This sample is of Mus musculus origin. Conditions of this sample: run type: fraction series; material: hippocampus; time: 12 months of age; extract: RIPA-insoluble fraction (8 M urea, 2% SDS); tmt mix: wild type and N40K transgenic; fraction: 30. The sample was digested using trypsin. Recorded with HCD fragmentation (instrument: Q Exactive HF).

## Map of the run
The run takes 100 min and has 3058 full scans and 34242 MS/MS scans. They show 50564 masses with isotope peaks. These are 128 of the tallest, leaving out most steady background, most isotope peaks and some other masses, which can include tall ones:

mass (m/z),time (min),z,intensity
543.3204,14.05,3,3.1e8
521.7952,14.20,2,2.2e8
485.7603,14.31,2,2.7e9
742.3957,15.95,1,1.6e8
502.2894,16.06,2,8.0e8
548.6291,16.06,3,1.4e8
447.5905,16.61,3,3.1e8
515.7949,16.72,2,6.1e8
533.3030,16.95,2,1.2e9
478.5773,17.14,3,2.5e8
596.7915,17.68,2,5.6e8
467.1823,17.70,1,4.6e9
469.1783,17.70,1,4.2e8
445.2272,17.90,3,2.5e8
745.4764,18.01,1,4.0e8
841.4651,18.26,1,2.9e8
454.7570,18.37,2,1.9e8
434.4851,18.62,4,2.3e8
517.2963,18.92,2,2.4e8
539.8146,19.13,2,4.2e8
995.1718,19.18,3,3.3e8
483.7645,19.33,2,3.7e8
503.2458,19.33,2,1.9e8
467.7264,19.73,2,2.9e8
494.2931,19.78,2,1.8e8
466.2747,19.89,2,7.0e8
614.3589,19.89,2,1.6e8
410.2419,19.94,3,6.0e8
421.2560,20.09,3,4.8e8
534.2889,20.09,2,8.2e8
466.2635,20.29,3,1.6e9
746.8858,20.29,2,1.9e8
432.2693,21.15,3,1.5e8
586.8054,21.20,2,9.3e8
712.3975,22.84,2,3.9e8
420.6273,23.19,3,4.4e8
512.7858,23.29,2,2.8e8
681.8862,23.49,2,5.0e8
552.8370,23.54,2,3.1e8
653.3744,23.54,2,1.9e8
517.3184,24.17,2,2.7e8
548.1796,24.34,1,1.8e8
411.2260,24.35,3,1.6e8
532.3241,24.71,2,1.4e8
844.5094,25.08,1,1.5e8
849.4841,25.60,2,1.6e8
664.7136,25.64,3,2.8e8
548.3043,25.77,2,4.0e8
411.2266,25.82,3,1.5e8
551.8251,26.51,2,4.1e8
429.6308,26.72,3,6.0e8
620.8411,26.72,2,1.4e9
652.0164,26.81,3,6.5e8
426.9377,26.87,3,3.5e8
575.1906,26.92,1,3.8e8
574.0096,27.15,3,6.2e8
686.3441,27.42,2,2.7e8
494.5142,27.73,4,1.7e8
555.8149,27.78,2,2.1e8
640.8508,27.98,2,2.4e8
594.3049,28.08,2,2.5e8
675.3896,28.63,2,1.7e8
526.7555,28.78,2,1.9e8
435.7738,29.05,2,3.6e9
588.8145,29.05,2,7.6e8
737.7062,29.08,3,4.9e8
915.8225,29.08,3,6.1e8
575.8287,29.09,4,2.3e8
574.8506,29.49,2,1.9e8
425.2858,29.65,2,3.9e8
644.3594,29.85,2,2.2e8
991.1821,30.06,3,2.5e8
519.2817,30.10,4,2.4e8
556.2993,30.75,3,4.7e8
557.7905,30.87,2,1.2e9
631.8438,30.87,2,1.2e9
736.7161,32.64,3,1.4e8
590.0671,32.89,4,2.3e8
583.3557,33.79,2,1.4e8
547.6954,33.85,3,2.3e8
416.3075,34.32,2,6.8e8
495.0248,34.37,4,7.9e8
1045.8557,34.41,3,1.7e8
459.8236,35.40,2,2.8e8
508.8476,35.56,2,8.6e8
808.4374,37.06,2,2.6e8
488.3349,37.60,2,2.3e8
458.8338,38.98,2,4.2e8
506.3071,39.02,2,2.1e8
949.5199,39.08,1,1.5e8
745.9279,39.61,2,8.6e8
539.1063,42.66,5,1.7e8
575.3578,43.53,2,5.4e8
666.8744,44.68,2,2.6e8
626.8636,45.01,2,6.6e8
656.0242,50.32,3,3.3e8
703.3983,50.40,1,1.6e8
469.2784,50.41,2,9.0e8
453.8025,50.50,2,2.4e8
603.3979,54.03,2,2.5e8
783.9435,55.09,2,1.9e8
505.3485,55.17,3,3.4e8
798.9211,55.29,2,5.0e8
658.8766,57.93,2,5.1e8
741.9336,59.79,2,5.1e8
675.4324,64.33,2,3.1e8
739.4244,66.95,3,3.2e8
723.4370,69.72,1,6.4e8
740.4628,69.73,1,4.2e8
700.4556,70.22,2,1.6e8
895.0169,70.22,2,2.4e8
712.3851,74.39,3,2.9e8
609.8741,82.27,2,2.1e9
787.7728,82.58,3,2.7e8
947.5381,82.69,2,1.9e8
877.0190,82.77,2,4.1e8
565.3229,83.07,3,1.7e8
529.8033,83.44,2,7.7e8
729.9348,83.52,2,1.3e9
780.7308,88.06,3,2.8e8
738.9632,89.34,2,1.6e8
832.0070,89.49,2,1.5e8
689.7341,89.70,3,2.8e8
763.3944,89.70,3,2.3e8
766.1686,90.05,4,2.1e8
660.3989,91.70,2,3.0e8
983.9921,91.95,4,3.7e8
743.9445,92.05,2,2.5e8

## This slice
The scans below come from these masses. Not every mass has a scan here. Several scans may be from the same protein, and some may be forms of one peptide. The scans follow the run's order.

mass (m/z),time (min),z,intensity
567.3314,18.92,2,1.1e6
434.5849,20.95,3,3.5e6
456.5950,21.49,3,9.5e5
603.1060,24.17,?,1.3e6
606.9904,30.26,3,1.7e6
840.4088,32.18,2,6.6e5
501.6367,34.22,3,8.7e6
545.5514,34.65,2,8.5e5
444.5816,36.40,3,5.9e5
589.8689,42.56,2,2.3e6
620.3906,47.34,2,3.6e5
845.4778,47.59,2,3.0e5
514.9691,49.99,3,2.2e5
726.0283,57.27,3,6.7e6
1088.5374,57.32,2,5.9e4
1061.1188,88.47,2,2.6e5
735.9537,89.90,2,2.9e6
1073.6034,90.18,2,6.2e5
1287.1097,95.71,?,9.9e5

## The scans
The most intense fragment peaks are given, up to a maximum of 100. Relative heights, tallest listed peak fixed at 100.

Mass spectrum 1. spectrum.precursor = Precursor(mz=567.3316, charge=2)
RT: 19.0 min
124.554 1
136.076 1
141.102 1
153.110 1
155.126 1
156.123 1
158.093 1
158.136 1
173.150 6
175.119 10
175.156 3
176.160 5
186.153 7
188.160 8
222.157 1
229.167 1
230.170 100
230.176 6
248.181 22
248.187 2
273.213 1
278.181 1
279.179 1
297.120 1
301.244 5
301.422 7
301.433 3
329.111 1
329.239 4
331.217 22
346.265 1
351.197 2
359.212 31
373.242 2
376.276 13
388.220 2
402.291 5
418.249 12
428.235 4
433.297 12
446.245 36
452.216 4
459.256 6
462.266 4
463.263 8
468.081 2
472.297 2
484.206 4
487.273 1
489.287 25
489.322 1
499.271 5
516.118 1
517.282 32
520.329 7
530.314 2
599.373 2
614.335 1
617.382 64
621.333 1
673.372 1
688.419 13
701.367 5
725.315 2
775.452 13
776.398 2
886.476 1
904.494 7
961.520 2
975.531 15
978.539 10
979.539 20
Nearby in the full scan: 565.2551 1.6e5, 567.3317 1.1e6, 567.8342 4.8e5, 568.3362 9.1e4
Rank 1: [+229.1629]-ESAPSGK[+229.1629] - 99%
Explained peaks:
mz,ion
230.170,cleaved tag
617.382,y4
446.245,b2
517.282,b3
359.212,b1
489.287,a3
331.217,a1
376.276,y1
775.452,y6
688.419,y5
418.249,a2
433.297,y2
520.329,y3
499.271,b3-H2O
701.367,b5
428.235,b2-H2O
599.373,y4-H2O
614.335,b4
673.372,a5

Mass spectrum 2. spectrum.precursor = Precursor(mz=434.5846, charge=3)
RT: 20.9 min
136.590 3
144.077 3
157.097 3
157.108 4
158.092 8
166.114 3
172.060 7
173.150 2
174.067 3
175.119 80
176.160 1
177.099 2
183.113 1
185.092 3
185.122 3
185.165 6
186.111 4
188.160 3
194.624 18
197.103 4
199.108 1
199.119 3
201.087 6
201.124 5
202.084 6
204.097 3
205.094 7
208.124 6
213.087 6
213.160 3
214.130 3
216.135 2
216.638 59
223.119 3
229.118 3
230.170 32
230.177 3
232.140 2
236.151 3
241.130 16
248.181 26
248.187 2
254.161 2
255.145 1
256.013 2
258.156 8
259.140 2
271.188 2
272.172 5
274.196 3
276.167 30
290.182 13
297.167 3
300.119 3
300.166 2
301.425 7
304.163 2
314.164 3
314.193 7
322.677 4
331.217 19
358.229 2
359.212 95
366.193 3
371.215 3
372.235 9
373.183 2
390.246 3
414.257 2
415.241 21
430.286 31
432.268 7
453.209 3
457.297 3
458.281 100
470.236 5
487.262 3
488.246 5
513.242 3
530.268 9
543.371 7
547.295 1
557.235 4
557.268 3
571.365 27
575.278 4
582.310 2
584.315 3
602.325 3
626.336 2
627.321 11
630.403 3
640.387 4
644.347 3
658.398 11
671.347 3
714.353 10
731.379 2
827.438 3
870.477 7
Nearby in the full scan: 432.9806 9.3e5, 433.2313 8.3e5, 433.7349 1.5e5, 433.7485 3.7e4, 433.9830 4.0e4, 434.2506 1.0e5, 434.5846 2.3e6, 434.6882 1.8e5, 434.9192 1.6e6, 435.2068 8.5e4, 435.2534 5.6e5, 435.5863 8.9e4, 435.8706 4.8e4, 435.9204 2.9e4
Rank 1: [+229.1629]-EVISPDTRR - 99%
Explained peaks:
mz,ion
458.281,b2
359.212,b1
175.119,y1
216.638,y3^2
230.170,cleaved tag
430.286,a2
571.365,b3
415.241,y3-NH3
331.217,y2
658.398,b4
627.321,y5-NH3
714.353,y6-NH3
530.268,y4-NH3
258.156,internal-TR
158.092,y1-NH3
870.477,b6
432.268,y3
314.193,y2-NH3
543.371,a3
213.087,internal-PD
185.165,internal-VI-CO
208.124,y3-NH3^2
201.124,internal-IS
470.236,internal-PDTR
640.387,b4-H2O
322.677,y5^2
157.108,y1-H2O
630.403,a4
185.092,internal-SP
644.347,y5
157.097,internal-SP-CO
213.160,internal-VI
300.119,internal-SPD
827.438,y7-NH3
166.114,y2^2
366.193,y6^2
314.164,y5-NH3^2
373.183,internal-DTR
731.379,y6
414.257,y3-H2O
626.336,y5-H2O
183.113,internal-IS-H2O
547.295,y4

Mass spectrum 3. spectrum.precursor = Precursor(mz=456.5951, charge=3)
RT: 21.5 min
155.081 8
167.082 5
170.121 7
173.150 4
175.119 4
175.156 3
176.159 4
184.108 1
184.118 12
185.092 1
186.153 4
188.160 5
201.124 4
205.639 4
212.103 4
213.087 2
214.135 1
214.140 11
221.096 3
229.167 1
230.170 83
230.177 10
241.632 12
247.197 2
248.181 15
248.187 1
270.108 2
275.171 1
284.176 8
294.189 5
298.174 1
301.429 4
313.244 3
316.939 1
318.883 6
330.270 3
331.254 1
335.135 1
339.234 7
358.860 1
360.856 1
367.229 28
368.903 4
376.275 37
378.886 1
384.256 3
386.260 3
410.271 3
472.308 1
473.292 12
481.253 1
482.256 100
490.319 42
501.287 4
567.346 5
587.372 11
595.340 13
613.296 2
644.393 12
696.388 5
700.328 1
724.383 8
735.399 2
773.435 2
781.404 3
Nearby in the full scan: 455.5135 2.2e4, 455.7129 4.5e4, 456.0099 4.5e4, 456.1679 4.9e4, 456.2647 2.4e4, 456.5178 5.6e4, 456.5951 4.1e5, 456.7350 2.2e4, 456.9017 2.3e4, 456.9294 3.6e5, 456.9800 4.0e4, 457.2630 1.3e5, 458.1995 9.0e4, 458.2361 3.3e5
Rank 1: [+229.1629]-HDLEGPNK[+229.1629] - 99%
Explained peaks:
mz,ion
482.256,b2
230.170,cleaved tag
490.319,y2
376.275,y1
367.229,b1
595.340,b3
184.118,b1^2
241.632,b2^2
644.393,y4
473.292,y2-NH3
587.372,y3
155.081,internal-GP
724.383,b4
339.234,a1
696.388,a4
294.189,y3^2
567.346,a3
212.103,internal-PN
781.404,b5
773.435,y5
472.308,y2-H2O
298.174,b3^2
184.108,internal-PN-CO

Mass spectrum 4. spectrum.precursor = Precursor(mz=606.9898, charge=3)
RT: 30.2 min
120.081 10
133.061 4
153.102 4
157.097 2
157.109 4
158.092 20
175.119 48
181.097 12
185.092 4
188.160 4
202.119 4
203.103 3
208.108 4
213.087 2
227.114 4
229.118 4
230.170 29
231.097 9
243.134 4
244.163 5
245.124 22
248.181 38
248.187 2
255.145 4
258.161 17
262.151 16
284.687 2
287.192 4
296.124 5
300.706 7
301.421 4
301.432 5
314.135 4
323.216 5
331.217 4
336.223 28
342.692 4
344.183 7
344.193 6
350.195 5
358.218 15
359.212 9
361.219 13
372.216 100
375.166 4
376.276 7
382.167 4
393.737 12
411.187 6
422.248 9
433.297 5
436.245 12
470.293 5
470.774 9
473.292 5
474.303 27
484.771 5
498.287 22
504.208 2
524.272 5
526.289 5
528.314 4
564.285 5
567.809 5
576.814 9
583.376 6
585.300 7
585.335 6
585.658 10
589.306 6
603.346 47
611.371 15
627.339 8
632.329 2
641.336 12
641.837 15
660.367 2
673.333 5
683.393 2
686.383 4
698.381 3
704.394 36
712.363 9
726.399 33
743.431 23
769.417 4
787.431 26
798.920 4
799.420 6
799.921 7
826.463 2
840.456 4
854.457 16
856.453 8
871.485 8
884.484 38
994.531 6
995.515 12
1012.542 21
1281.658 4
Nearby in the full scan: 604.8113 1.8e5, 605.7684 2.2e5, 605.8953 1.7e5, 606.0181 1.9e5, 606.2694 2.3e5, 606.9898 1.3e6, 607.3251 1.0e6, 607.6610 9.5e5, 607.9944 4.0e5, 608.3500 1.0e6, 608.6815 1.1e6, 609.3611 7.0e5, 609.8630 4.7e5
Rank 1: [+229.1629]-ERLDQPM[+15.9949]TEIVSR - 99%
Explained peaks:
mz,ion
372.216,b4^2
175.119,y1
603.346,y5
884.484,y8-CH4SO
704.394,y6
726.399,b4-NH3
230.170,cleaved tag
474.303,y4
787.431,y7-CH4SO
743.431,b4
498.287,b2-NH3
245.124,y2-NH3
1012.542,y9-CH4SO
158.092,y1-NH3
258.161,b2^2
854.457,b5-NH3
262.151,y2
611.371,b3-NH3
361.219,y3
436.245,b5^2
585.658,parent-CH4SO^3
231.097,internal-TE
359.212,b1
871.485,b5
344.183,internal-TEI
344.193,y3-NH3
585.335,y5-H2O
484.771,b6^2
673.333,b9^2
1281.658,b9-CH4SO
243.134,internal-EI
229.118,internal-LD
686.383,y6-H2O
331.217,a1
157.109,y1-H2O
203.103,internal-TE-CO
213.087,internal-TE-H2O

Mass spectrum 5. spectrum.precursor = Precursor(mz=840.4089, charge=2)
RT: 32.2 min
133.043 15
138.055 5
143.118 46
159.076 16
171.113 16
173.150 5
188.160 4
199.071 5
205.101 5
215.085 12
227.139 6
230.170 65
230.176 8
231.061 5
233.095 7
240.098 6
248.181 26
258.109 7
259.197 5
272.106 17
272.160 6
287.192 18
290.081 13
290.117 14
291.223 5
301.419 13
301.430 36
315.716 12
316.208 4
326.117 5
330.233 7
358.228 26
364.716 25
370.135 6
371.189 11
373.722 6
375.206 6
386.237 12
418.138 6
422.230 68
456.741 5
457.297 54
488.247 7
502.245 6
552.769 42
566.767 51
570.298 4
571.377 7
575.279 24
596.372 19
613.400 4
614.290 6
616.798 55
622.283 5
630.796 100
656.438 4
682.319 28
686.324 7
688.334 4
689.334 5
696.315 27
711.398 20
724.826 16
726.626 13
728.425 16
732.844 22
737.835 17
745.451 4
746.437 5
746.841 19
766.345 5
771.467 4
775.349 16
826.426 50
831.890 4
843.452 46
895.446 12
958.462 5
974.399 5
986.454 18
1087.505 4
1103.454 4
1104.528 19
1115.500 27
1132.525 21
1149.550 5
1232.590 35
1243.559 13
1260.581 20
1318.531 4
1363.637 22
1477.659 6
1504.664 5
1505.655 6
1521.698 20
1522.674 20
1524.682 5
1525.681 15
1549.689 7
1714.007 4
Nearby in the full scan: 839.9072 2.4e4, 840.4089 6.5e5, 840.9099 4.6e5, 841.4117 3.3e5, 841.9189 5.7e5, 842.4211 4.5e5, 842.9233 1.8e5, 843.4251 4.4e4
Rank 1: unidentified

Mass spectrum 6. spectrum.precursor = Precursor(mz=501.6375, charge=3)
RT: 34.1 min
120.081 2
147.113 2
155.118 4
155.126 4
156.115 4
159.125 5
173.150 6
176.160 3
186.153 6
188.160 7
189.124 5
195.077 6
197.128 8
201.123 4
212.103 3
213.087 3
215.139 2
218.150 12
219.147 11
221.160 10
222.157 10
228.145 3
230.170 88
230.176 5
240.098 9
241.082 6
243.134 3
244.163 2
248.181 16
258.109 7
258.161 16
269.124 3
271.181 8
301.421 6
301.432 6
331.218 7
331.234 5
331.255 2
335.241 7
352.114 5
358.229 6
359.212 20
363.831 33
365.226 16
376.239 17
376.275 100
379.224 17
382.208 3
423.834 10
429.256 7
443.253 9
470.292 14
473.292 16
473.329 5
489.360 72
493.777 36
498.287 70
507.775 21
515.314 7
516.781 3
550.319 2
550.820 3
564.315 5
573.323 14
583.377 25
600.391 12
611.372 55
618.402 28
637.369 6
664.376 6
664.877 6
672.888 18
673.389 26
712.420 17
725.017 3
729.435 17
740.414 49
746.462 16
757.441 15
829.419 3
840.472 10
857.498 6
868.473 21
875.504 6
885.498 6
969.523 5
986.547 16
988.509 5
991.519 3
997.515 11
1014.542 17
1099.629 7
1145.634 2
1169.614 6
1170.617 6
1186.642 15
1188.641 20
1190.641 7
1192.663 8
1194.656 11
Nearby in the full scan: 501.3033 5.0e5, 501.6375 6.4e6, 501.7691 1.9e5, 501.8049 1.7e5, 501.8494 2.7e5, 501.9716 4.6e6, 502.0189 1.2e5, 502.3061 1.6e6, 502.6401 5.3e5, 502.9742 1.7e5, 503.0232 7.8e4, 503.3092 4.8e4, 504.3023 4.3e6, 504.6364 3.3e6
Rank 1: [+229.1629]-ERLEQELK[+229.1629] - 99%
Explained peaks:
mz,ion
376.275,y1
230.170,cleaved tag
489.360,y2
498.287,b2-NH3
611.372,b3-NH3
740.414,b4-NH3
618.402,y3
868.473,b5-NH3
507.775,b6^2
359.212,b1
1014.542,b6
729.435,y4-NH3
379.224,b4^2
258.161,b2^2
986.547,a6
746.462,y4
757.441,b4
600.391,y3-H2O
997.515,b6-NH3
240.098,internal-EQ-H2O
443.253,b5^2
258.109,internal-EQ
331.218,a1
515.314,b2
857.498,y5-H2O
885.498,b5
875.504,y5
564.315,b7^2
243.134,internal-LE
215.139,internal-LE-CO

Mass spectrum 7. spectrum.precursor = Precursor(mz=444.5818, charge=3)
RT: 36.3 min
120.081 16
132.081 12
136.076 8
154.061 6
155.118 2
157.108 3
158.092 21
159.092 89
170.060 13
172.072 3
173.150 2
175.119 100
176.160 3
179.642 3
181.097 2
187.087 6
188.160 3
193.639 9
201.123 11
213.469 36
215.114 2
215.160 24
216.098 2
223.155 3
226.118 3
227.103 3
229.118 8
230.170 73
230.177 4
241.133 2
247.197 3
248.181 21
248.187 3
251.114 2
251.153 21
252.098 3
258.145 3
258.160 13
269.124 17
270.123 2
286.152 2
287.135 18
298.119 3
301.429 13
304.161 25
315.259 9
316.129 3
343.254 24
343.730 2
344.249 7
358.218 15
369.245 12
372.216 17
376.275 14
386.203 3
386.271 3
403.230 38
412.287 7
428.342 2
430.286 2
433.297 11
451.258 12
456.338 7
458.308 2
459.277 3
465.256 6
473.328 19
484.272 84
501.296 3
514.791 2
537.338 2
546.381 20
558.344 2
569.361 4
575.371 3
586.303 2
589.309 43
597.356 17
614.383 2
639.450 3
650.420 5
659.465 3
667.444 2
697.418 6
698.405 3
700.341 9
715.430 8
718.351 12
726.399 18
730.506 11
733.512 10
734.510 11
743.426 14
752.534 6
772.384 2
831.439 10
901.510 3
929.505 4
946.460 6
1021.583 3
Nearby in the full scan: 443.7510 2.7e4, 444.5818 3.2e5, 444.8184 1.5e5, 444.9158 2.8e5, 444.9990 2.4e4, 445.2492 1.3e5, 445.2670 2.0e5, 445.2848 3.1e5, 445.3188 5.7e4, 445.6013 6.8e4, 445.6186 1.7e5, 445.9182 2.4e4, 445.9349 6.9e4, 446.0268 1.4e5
Rank 1: [+229.1629]-RDLEWVER - 99%
Explained peaks:
mz,ion
175.119,y1
159.092,imm(W)
484.272,b2-NH3
230.170,cleaved tag
589.309,y4
403.230,y3
304.161,y2
158.092,y1-NH3
251.153,b2^2
287.135,y2-NH3
726.399,b4-NH3
597.356,b3-NH3
372.216,b4^2
743.426,b4
718.351,y5
201.123,internal-DL-CO
831.439,y6
193.639,b1^2
700.341,y5-H2O
229.118,internal-DL
715.430,a4
946.460,y7
465.256,b5^2
929.505,b5
501.296,b2
901.510,a5
157.108,y1-H2O
386.271,b1
386.203,y3-NH3
298.119,internal-EW-H2O
316.129,internal-EW
514.791,b6^2
286.152,y2-H2O
614.383,b3

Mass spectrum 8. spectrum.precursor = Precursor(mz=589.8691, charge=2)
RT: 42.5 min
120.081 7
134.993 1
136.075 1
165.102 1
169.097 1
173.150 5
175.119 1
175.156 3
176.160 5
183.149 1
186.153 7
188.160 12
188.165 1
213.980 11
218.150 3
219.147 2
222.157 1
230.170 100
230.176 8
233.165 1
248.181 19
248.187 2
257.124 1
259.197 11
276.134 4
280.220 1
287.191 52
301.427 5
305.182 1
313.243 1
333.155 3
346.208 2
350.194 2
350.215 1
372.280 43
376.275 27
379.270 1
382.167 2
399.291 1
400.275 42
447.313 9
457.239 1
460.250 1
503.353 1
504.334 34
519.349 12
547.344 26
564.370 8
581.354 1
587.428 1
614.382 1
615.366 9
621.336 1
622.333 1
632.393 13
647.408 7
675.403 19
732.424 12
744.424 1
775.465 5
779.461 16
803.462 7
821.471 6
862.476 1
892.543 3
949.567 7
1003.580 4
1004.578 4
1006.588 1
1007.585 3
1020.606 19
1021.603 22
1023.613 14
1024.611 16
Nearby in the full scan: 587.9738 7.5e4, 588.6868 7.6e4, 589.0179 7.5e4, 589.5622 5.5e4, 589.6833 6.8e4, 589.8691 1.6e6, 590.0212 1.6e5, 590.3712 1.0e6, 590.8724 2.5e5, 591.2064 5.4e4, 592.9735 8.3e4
Rank 1: [+229.1629]-GIFQGAK[+229.1629] - 99%
Explained peaks:
mz,ion
230.170,cleaved tag
287.191,b1
372.280,a2
400.275,b2
504.334,y3
376.275,y1
547.344,b3
675.403,b4
779.461,y5
632.393,y4
519.349,a3
732.424,b5
259.197,a1
615.366,y4-NH3
447.313,y2
120.081,imm(F)
647.408,a4
803.462,b6
775.465,a6
276.134,internal-FQ
892.543,y6
333.155,internal-FQG
581.354,parent-NH3^2
614.382,y4-H2O
257.124,internal-QGA

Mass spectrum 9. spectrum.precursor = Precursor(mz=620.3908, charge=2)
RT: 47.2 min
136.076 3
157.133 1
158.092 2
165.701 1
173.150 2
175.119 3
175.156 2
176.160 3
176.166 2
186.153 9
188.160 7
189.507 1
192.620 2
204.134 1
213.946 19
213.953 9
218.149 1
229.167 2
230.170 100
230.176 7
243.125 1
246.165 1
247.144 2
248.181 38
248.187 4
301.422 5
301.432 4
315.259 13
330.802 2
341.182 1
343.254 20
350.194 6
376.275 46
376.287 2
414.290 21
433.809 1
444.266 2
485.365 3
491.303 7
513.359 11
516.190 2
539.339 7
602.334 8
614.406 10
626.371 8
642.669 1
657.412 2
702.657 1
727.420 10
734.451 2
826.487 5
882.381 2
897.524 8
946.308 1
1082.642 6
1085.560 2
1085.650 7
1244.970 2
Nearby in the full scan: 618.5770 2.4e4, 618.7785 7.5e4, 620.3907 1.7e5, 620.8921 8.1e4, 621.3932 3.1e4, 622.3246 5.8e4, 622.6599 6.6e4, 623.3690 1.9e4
Rank 1: [+229.1629]-LAVTSYK[+229.1629] - 99%
Explained peaks:
mz,ion
230.170,cleaved tag
376.275,y1
414.290,b2
343.254,b1
315.259,a1
513.359,b3
727.420,y4
614.406,b4
626.371,y3
897.524,y6
539.339,y2
826.487,y5
136.076,imm(Y)
485.365,a3

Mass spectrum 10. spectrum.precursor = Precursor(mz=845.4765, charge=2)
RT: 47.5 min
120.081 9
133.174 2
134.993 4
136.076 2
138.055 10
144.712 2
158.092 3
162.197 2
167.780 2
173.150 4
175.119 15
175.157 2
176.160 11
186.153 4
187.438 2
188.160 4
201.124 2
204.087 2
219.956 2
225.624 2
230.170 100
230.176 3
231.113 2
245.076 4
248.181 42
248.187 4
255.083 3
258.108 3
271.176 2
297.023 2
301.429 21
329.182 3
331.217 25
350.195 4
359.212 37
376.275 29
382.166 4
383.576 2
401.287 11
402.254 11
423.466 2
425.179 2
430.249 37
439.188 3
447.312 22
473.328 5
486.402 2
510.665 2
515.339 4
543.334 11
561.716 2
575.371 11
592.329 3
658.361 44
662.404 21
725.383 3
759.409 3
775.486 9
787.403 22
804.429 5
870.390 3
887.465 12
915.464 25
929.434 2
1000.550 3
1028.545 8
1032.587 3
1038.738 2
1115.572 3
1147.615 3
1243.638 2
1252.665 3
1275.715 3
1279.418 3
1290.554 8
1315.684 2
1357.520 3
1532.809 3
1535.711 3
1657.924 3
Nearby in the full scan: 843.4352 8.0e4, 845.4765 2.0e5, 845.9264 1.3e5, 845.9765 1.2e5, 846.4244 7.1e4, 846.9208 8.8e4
Rank 1: [+229.1629]-EALDEQLSQAK[+229.1629] - 99%
Explained peaks:
mz,ion
230.170,cleaved tag
658.361,b4
359.212,b1
430.249,b2
376.275,y1
331.217,a1
915.464,b6
787.403,b5
447.312,y2
662.404,y4
887.465,a6
402.254,a2
575.371,y3
543.334,b3
775.486,y5
1028.545,b7
245.076,internal-DE
515.339,a3
1147.615,y8
759.409,a5
1000.550,a7
258.108,internal-EQ
1032.587,y7
1115.572,b8
329.182,internal-QLS
1243.638,b9
201.124,internal-LS

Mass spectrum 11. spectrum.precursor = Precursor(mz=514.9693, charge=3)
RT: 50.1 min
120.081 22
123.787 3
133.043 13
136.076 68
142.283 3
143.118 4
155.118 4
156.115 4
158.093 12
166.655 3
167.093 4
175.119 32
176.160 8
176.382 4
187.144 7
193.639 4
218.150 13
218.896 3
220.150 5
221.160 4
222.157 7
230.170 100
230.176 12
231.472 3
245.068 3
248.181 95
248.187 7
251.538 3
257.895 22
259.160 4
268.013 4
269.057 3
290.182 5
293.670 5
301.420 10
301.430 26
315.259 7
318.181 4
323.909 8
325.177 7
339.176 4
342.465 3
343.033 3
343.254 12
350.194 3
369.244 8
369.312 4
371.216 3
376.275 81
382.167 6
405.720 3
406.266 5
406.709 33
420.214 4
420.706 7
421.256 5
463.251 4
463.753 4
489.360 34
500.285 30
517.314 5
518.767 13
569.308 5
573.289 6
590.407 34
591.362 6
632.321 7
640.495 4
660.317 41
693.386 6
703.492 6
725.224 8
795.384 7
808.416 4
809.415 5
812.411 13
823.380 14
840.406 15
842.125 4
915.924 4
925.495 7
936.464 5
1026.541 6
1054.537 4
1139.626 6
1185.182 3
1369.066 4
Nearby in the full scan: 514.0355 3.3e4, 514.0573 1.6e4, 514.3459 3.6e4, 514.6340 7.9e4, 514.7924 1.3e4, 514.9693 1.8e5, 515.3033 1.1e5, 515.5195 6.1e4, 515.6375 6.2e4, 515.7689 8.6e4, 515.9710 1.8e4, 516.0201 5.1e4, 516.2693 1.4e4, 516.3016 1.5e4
Rank 1: [+229.1629]-RMC[+57.0215]YLTIK[+229.1629] - 99%
Explained peaks:
mz,ion
230.170,cleaved tag
376.275,y1
136.076,imm(Y)
660.317,b3-NH3
489.360,y2
590.407,y3
500.285,b2-NH3
840.406,b4
823.380,b4-NH3
812.411,a4
518.767,b6-H2O^2
133.043,imm(C(cam))
420.706,b4^2
703.492,y4
1026.541,a6
1139.626,y7-H2O
517.314,b2
936.464,b5-NH3
339.176,b3^2
259.160,b2^2
1054.537,b6
193.639,b1^2

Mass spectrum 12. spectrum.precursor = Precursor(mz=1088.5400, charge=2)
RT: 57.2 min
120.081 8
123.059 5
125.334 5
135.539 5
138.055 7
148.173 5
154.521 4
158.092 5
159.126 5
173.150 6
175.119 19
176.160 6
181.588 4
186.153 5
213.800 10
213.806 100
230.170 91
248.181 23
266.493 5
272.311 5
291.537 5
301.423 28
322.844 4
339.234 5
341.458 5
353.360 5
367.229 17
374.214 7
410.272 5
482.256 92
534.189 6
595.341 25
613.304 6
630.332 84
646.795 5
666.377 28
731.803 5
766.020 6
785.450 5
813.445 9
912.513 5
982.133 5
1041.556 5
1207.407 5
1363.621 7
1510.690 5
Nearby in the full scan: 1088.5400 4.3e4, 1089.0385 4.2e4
Rank 1: [+229.1629]-HDIAFVEFENDGQAGAAR - 99%
Explained peaks:
mz,ion
482.256,b2
230.170,cleaved tag
630.332,y7
666.377,b4
595.341,b3
175.119,y1
367.229,b1
813.445,b5
120.081,imm(F)
374.214,y4
1363.621,y13
613.304,y7-NH3
1041.556,b7
158.092,y1-NH3
1510.690,y14
912.513,b6
339.234,a1
785.450,a5

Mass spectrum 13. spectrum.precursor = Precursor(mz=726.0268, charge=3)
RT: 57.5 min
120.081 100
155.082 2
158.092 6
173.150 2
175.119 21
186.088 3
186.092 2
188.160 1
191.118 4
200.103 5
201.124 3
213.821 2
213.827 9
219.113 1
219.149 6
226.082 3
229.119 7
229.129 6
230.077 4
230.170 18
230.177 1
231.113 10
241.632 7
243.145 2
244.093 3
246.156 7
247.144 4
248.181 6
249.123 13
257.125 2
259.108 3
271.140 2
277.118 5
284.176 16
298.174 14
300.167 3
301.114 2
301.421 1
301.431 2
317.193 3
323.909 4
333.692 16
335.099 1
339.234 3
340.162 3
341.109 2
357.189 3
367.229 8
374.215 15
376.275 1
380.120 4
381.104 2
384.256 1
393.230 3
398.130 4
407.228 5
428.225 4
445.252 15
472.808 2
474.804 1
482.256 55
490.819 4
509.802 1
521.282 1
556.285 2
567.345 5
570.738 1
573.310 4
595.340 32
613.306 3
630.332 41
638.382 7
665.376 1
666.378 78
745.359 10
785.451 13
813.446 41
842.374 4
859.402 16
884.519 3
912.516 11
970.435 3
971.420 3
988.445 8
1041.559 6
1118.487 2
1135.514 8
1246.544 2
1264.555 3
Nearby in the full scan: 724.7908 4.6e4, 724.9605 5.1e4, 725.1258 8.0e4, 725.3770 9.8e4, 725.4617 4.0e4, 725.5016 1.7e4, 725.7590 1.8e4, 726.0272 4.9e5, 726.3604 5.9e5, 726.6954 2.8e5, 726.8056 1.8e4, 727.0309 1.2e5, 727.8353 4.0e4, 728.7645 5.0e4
Same neutral mass as scan 12, at another charge and at about the same time. Recurring here: that scan's b3, b4, b5, b6, b7, y1, y4 and y7.
Rank 1: [+229.1629]-HDIAFVEFENDGQAGAAR - 99%
Explained peaks:
mz,ion
120.081,imm(F)
666.378,b4
482.256,b2
813.446,b5
630.332,y7
595.340,b3
175.119,y1
230.170,cleaved tag
859.402,y9
333.692,b4^2
374.215,y4
445.252,y5
298.174,b3^2
249.123,internal-EF-CO
785.451,a5
912.516,b6
745.359,y8
988.445,y10
367.229,b1
1135.514,y11
246.156,y2
229.119,internal-DI
241.632,b2^2
638.382,a4
229.129,y2-NH3
158.092,y1-NH3
1041.559,b7
219.149,internal-FV-CO
407.228,b5^2
567.345,a3
277.118,internal-EF
200.103,internal-QA
573.310,y6
230.077,internal-ND
842.374,y9-NH3
247.144,internal-FV
428.225,y5-NH3
191.118,internal-AF-CO
613.306,y7-NH3
226.082,internal-EN-H2O
259.108,internal-EF-H2O
339.234,a1
300.167,y3-NH3
201.124,internal-DI-CO
357.189,y4-NH3
1264.555,y12
186.088,internal-GQ
970.435,y10-H2O
971.420,y10-NH3
317.193,y3
884.519,a6
244.093,internal-EN
1118.487,y11-NH3
1246.544,y12-H2O
556.285,y6-NH3
271.140,internal-AGAA
257.125,internal-GQA
301.114,internal-DGQ
219.113,internal-AF
521.282,b7^2

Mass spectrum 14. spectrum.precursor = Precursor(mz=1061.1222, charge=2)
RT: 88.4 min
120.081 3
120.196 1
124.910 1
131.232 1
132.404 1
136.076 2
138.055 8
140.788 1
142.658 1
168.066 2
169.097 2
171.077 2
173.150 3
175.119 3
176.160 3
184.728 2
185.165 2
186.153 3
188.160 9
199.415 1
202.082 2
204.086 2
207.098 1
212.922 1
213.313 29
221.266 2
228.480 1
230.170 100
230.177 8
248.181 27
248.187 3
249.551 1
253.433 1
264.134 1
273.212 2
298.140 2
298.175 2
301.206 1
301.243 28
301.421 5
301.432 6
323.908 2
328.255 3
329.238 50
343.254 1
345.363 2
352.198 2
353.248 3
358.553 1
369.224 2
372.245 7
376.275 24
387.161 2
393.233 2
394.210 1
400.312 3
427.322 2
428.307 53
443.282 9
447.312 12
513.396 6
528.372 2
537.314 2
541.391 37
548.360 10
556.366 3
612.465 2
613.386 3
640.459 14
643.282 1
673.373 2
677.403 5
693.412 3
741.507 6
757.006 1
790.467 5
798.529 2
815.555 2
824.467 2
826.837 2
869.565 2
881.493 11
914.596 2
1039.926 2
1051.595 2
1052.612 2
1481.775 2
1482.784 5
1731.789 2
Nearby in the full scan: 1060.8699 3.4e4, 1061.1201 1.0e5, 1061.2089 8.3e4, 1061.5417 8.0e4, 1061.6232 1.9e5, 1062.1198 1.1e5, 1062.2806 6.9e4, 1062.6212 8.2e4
Rank 1: [+229.1629]-VVLVTGANSGIGFETAK[+229.1629] - 99%
Explained peaks:
mz,ion
230.170,cleaved tag
428.307,b2
329.238,b1
541.391,b3
301.243,a1
376.275,y1
640.459,b4
447.312,y2
881.493,y6
548.360,y3
513.396,a3
741.507,b5
677.403,y4
400.312,a2
120.081,imm(F)
612.465,a4
798.529,b6
1051.595,y8
1481.775,y13
869.565,b7
202.082,internal-NS
824.467,y5
1052.612,parent-NH3^2

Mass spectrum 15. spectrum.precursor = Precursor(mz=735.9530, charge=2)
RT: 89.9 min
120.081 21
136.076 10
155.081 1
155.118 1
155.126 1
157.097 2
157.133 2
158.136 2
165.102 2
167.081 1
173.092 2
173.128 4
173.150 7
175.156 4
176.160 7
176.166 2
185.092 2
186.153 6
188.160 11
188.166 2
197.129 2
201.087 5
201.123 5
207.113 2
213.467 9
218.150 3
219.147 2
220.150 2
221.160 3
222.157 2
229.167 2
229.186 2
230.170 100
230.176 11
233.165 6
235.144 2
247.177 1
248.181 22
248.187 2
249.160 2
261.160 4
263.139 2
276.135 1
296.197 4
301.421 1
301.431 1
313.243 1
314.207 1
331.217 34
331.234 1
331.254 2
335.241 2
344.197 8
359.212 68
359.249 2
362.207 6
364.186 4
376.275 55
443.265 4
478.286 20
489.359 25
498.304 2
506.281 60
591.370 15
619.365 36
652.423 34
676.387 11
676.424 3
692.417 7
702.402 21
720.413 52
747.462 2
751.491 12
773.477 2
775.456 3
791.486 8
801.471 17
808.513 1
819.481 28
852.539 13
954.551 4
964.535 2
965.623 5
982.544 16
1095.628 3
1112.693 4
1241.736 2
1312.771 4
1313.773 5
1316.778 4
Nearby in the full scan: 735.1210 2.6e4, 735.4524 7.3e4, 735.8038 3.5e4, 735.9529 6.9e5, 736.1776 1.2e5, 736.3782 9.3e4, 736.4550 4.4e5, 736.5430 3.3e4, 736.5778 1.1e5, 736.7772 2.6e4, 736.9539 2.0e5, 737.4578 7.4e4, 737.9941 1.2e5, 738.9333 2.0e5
Rank 1: [+229.1629]-EFLTVYIK[+229.1629] - 99%
Explained peaks:
mz,ion
230.170,cleaved tag
359.212,b1
506.281,b2
376.275,y1
720.413,b4
619.365,b3
652.423,y3
331.217,a1
819.481,b5
489.359,y2
702.402,b4-H2O
120.081,imm(F)
478.286,a2
801.471,b5-H2O
982.544,b6
591.370,a3
852.539,y5
751.491,y4
136.076,imm(Y)
344.197,internal-FLT-H2O
791.486,a5
692.417,a4
233.165,internal-FL-CO
362.207,internal-FLT
965.623,y6
201.123,internal-TV
261.160,internal-FL
954.551,a6
1112.693,y7
364.186,internal-TVY
296.197,internal-LTV-H2O
173.128,internal-TV-CO
1095.628,b7
263.139,internal-VY
235.144,internal-VY-CO
964.535,b6-H2O
359.249,y1-NH3
314.207,internal-LTV

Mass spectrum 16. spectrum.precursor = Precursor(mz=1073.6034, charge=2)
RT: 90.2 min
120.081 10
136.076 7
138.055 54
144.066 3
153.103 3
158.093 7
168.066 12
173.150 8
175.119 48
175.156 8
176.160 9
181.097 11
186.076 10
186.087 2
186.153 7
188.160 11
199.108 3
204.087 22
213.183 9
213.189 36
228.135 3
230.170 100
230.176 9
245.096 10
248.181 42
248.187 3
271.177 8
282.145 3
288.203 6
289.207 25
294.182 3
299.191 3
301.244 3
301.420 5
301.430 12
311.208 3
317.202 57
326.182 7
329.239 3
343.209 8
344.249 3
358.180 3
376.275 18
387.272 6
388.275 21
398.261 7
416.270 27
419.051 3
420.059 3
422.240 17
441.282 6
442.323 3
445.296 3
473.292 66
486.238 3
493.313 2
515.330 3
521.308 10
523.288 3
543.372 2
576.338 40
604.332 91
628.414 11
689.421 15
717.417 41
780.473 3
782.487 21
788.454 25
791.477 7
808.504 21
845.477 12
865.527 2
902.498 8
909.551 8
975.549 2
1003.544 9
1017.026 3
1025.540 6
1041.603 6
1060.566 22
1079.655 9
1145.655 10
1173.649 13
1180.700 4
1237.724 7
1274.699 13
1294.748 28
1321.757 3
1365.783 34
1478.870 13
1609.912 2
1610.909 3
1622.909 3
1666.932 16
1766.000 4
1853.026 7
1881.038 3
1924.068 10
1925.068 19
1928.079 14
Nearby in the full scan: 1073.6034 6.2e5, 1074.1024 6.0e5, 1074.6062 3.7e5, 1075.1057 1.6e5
Rank 1: [+229.1629]-SVGMIAGGTGITPM[+15.9949]LQVIR - 99%
Explained peaks:
mz,ion
230.170,cleaved tag
604.332,b4
473.292,b3
317.202,b1
175.119,y1
717.417,b5
576.338,a4
1365.783,y14-CH4SO
1294.748,y13-CH4SO
416.270,b2
788.454,b6
289.207,a1
1060.566,b10
808.504,y7-CH4SO
388.275,a2
1666.932,y17-CH4SO
689.421,a5
1478.870,y15-CH4SO
1274.699,b12
1173.649,b11
845.477,b7
628.414,y5
1145.655,a11
1079.655,y10-CH4SO
1003.544,b9
909.551,y8-CH4SO
271.177,y2-NH3
902.498,b8
398.261,b2-H2O
1237.724,y12-CH4SO
158.093,y1-NH3
1041.603,parent-CH4SO^2
387.272,y3
288.203,y2
1766.000,y18-CH4SO
1180.700,y11-CH4SO
515.330,y4
1610.909,y16-CH4SO isotope
358.180,internal-PM[+15.9949]L
486.238,internal-PM[+15.9949]LQ
445.296,a3
1609.912,y16-CH4SO
186.087,internal-AGG
975.549,a9

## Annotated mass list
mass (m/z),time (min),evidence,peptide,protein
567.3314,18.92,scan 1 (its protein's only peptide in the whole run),[+229.1629]-ESAPSGK[+229.1629],Akap5 (rests on one peptide)
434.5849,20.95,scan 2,[+229.1629]-EVISPDTRR,Cyb5r3
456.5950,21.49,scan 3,[+229.1629]-HDLEGPNK[+229.1629],Sptb
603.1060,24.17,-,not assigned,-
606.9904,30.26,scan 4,[+229.1629]-ERLDQPM[+15.9949]TEIVSR,Uba1
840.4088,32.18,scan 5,not assigned,-
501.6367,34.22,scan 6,[+229.1629]-ERLEQELK[+229.1629],Exoc4
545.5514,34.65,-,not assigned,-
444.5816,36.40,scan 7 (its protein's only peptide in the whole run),[+229.1629]-RDLEWVER,Ebna1bp2 (rests on one peptide)
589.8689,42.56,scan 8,[+229.1629]-GIFQGAK[+229.1629],Mib2
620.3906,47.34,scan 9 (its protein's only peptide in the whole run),[+229.1629]-LAVTSYK[+229.1629],Kif13b (rests on one peptide)
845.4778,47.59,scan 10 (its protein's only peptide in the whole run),[+229.1629]-EALDEQLSQAK[+229.1629],Jakmip3 (rests on one peptide)
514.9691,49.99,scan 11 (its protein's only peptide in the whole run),[+229.1629]-RMC[+57.0215]YLTIK[+229.1629],Copg2 (or a close relative) (rests on one peptide)
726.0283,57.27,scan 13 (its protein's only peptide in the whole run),[+229.1629]-HDIAFVEFENDGQAGAAR,Snrpb2 (rests on one peptide)
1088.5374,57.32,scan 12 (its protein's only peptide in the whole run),[+229.1629]-HDIAFVEFENDGQAGAAR,Snrpb2 (rests on one peptide)
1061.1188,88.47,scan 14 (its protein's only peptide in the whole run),[+229.1629]-VVLVTGANSGIGFETAK[+229.1629],Wwox (rests on one peptide)
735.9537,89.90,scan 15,[+229.1629]-EFLTVYIK[+229.1629],Exoc4
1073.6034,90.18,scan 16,[+229.1629]-SVGMIAGGTGITPM[+15.9949]LQVIR,Cyb5r3
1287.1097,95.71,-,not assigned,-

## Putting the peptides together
- Scans 2 and 16: 2 peptides of NADH-cytochrome b5 reductase 3 (Cyb5r3, Q9DCN2). These scans cover residues 51-59 and 174-192 of its 301 residues.
- Scans 6 and 15: 2 peptides of Exocyst complex component 4 (Exoc4, O35382). These scans cover residues 302-309 and 527-534 of its 975 residues.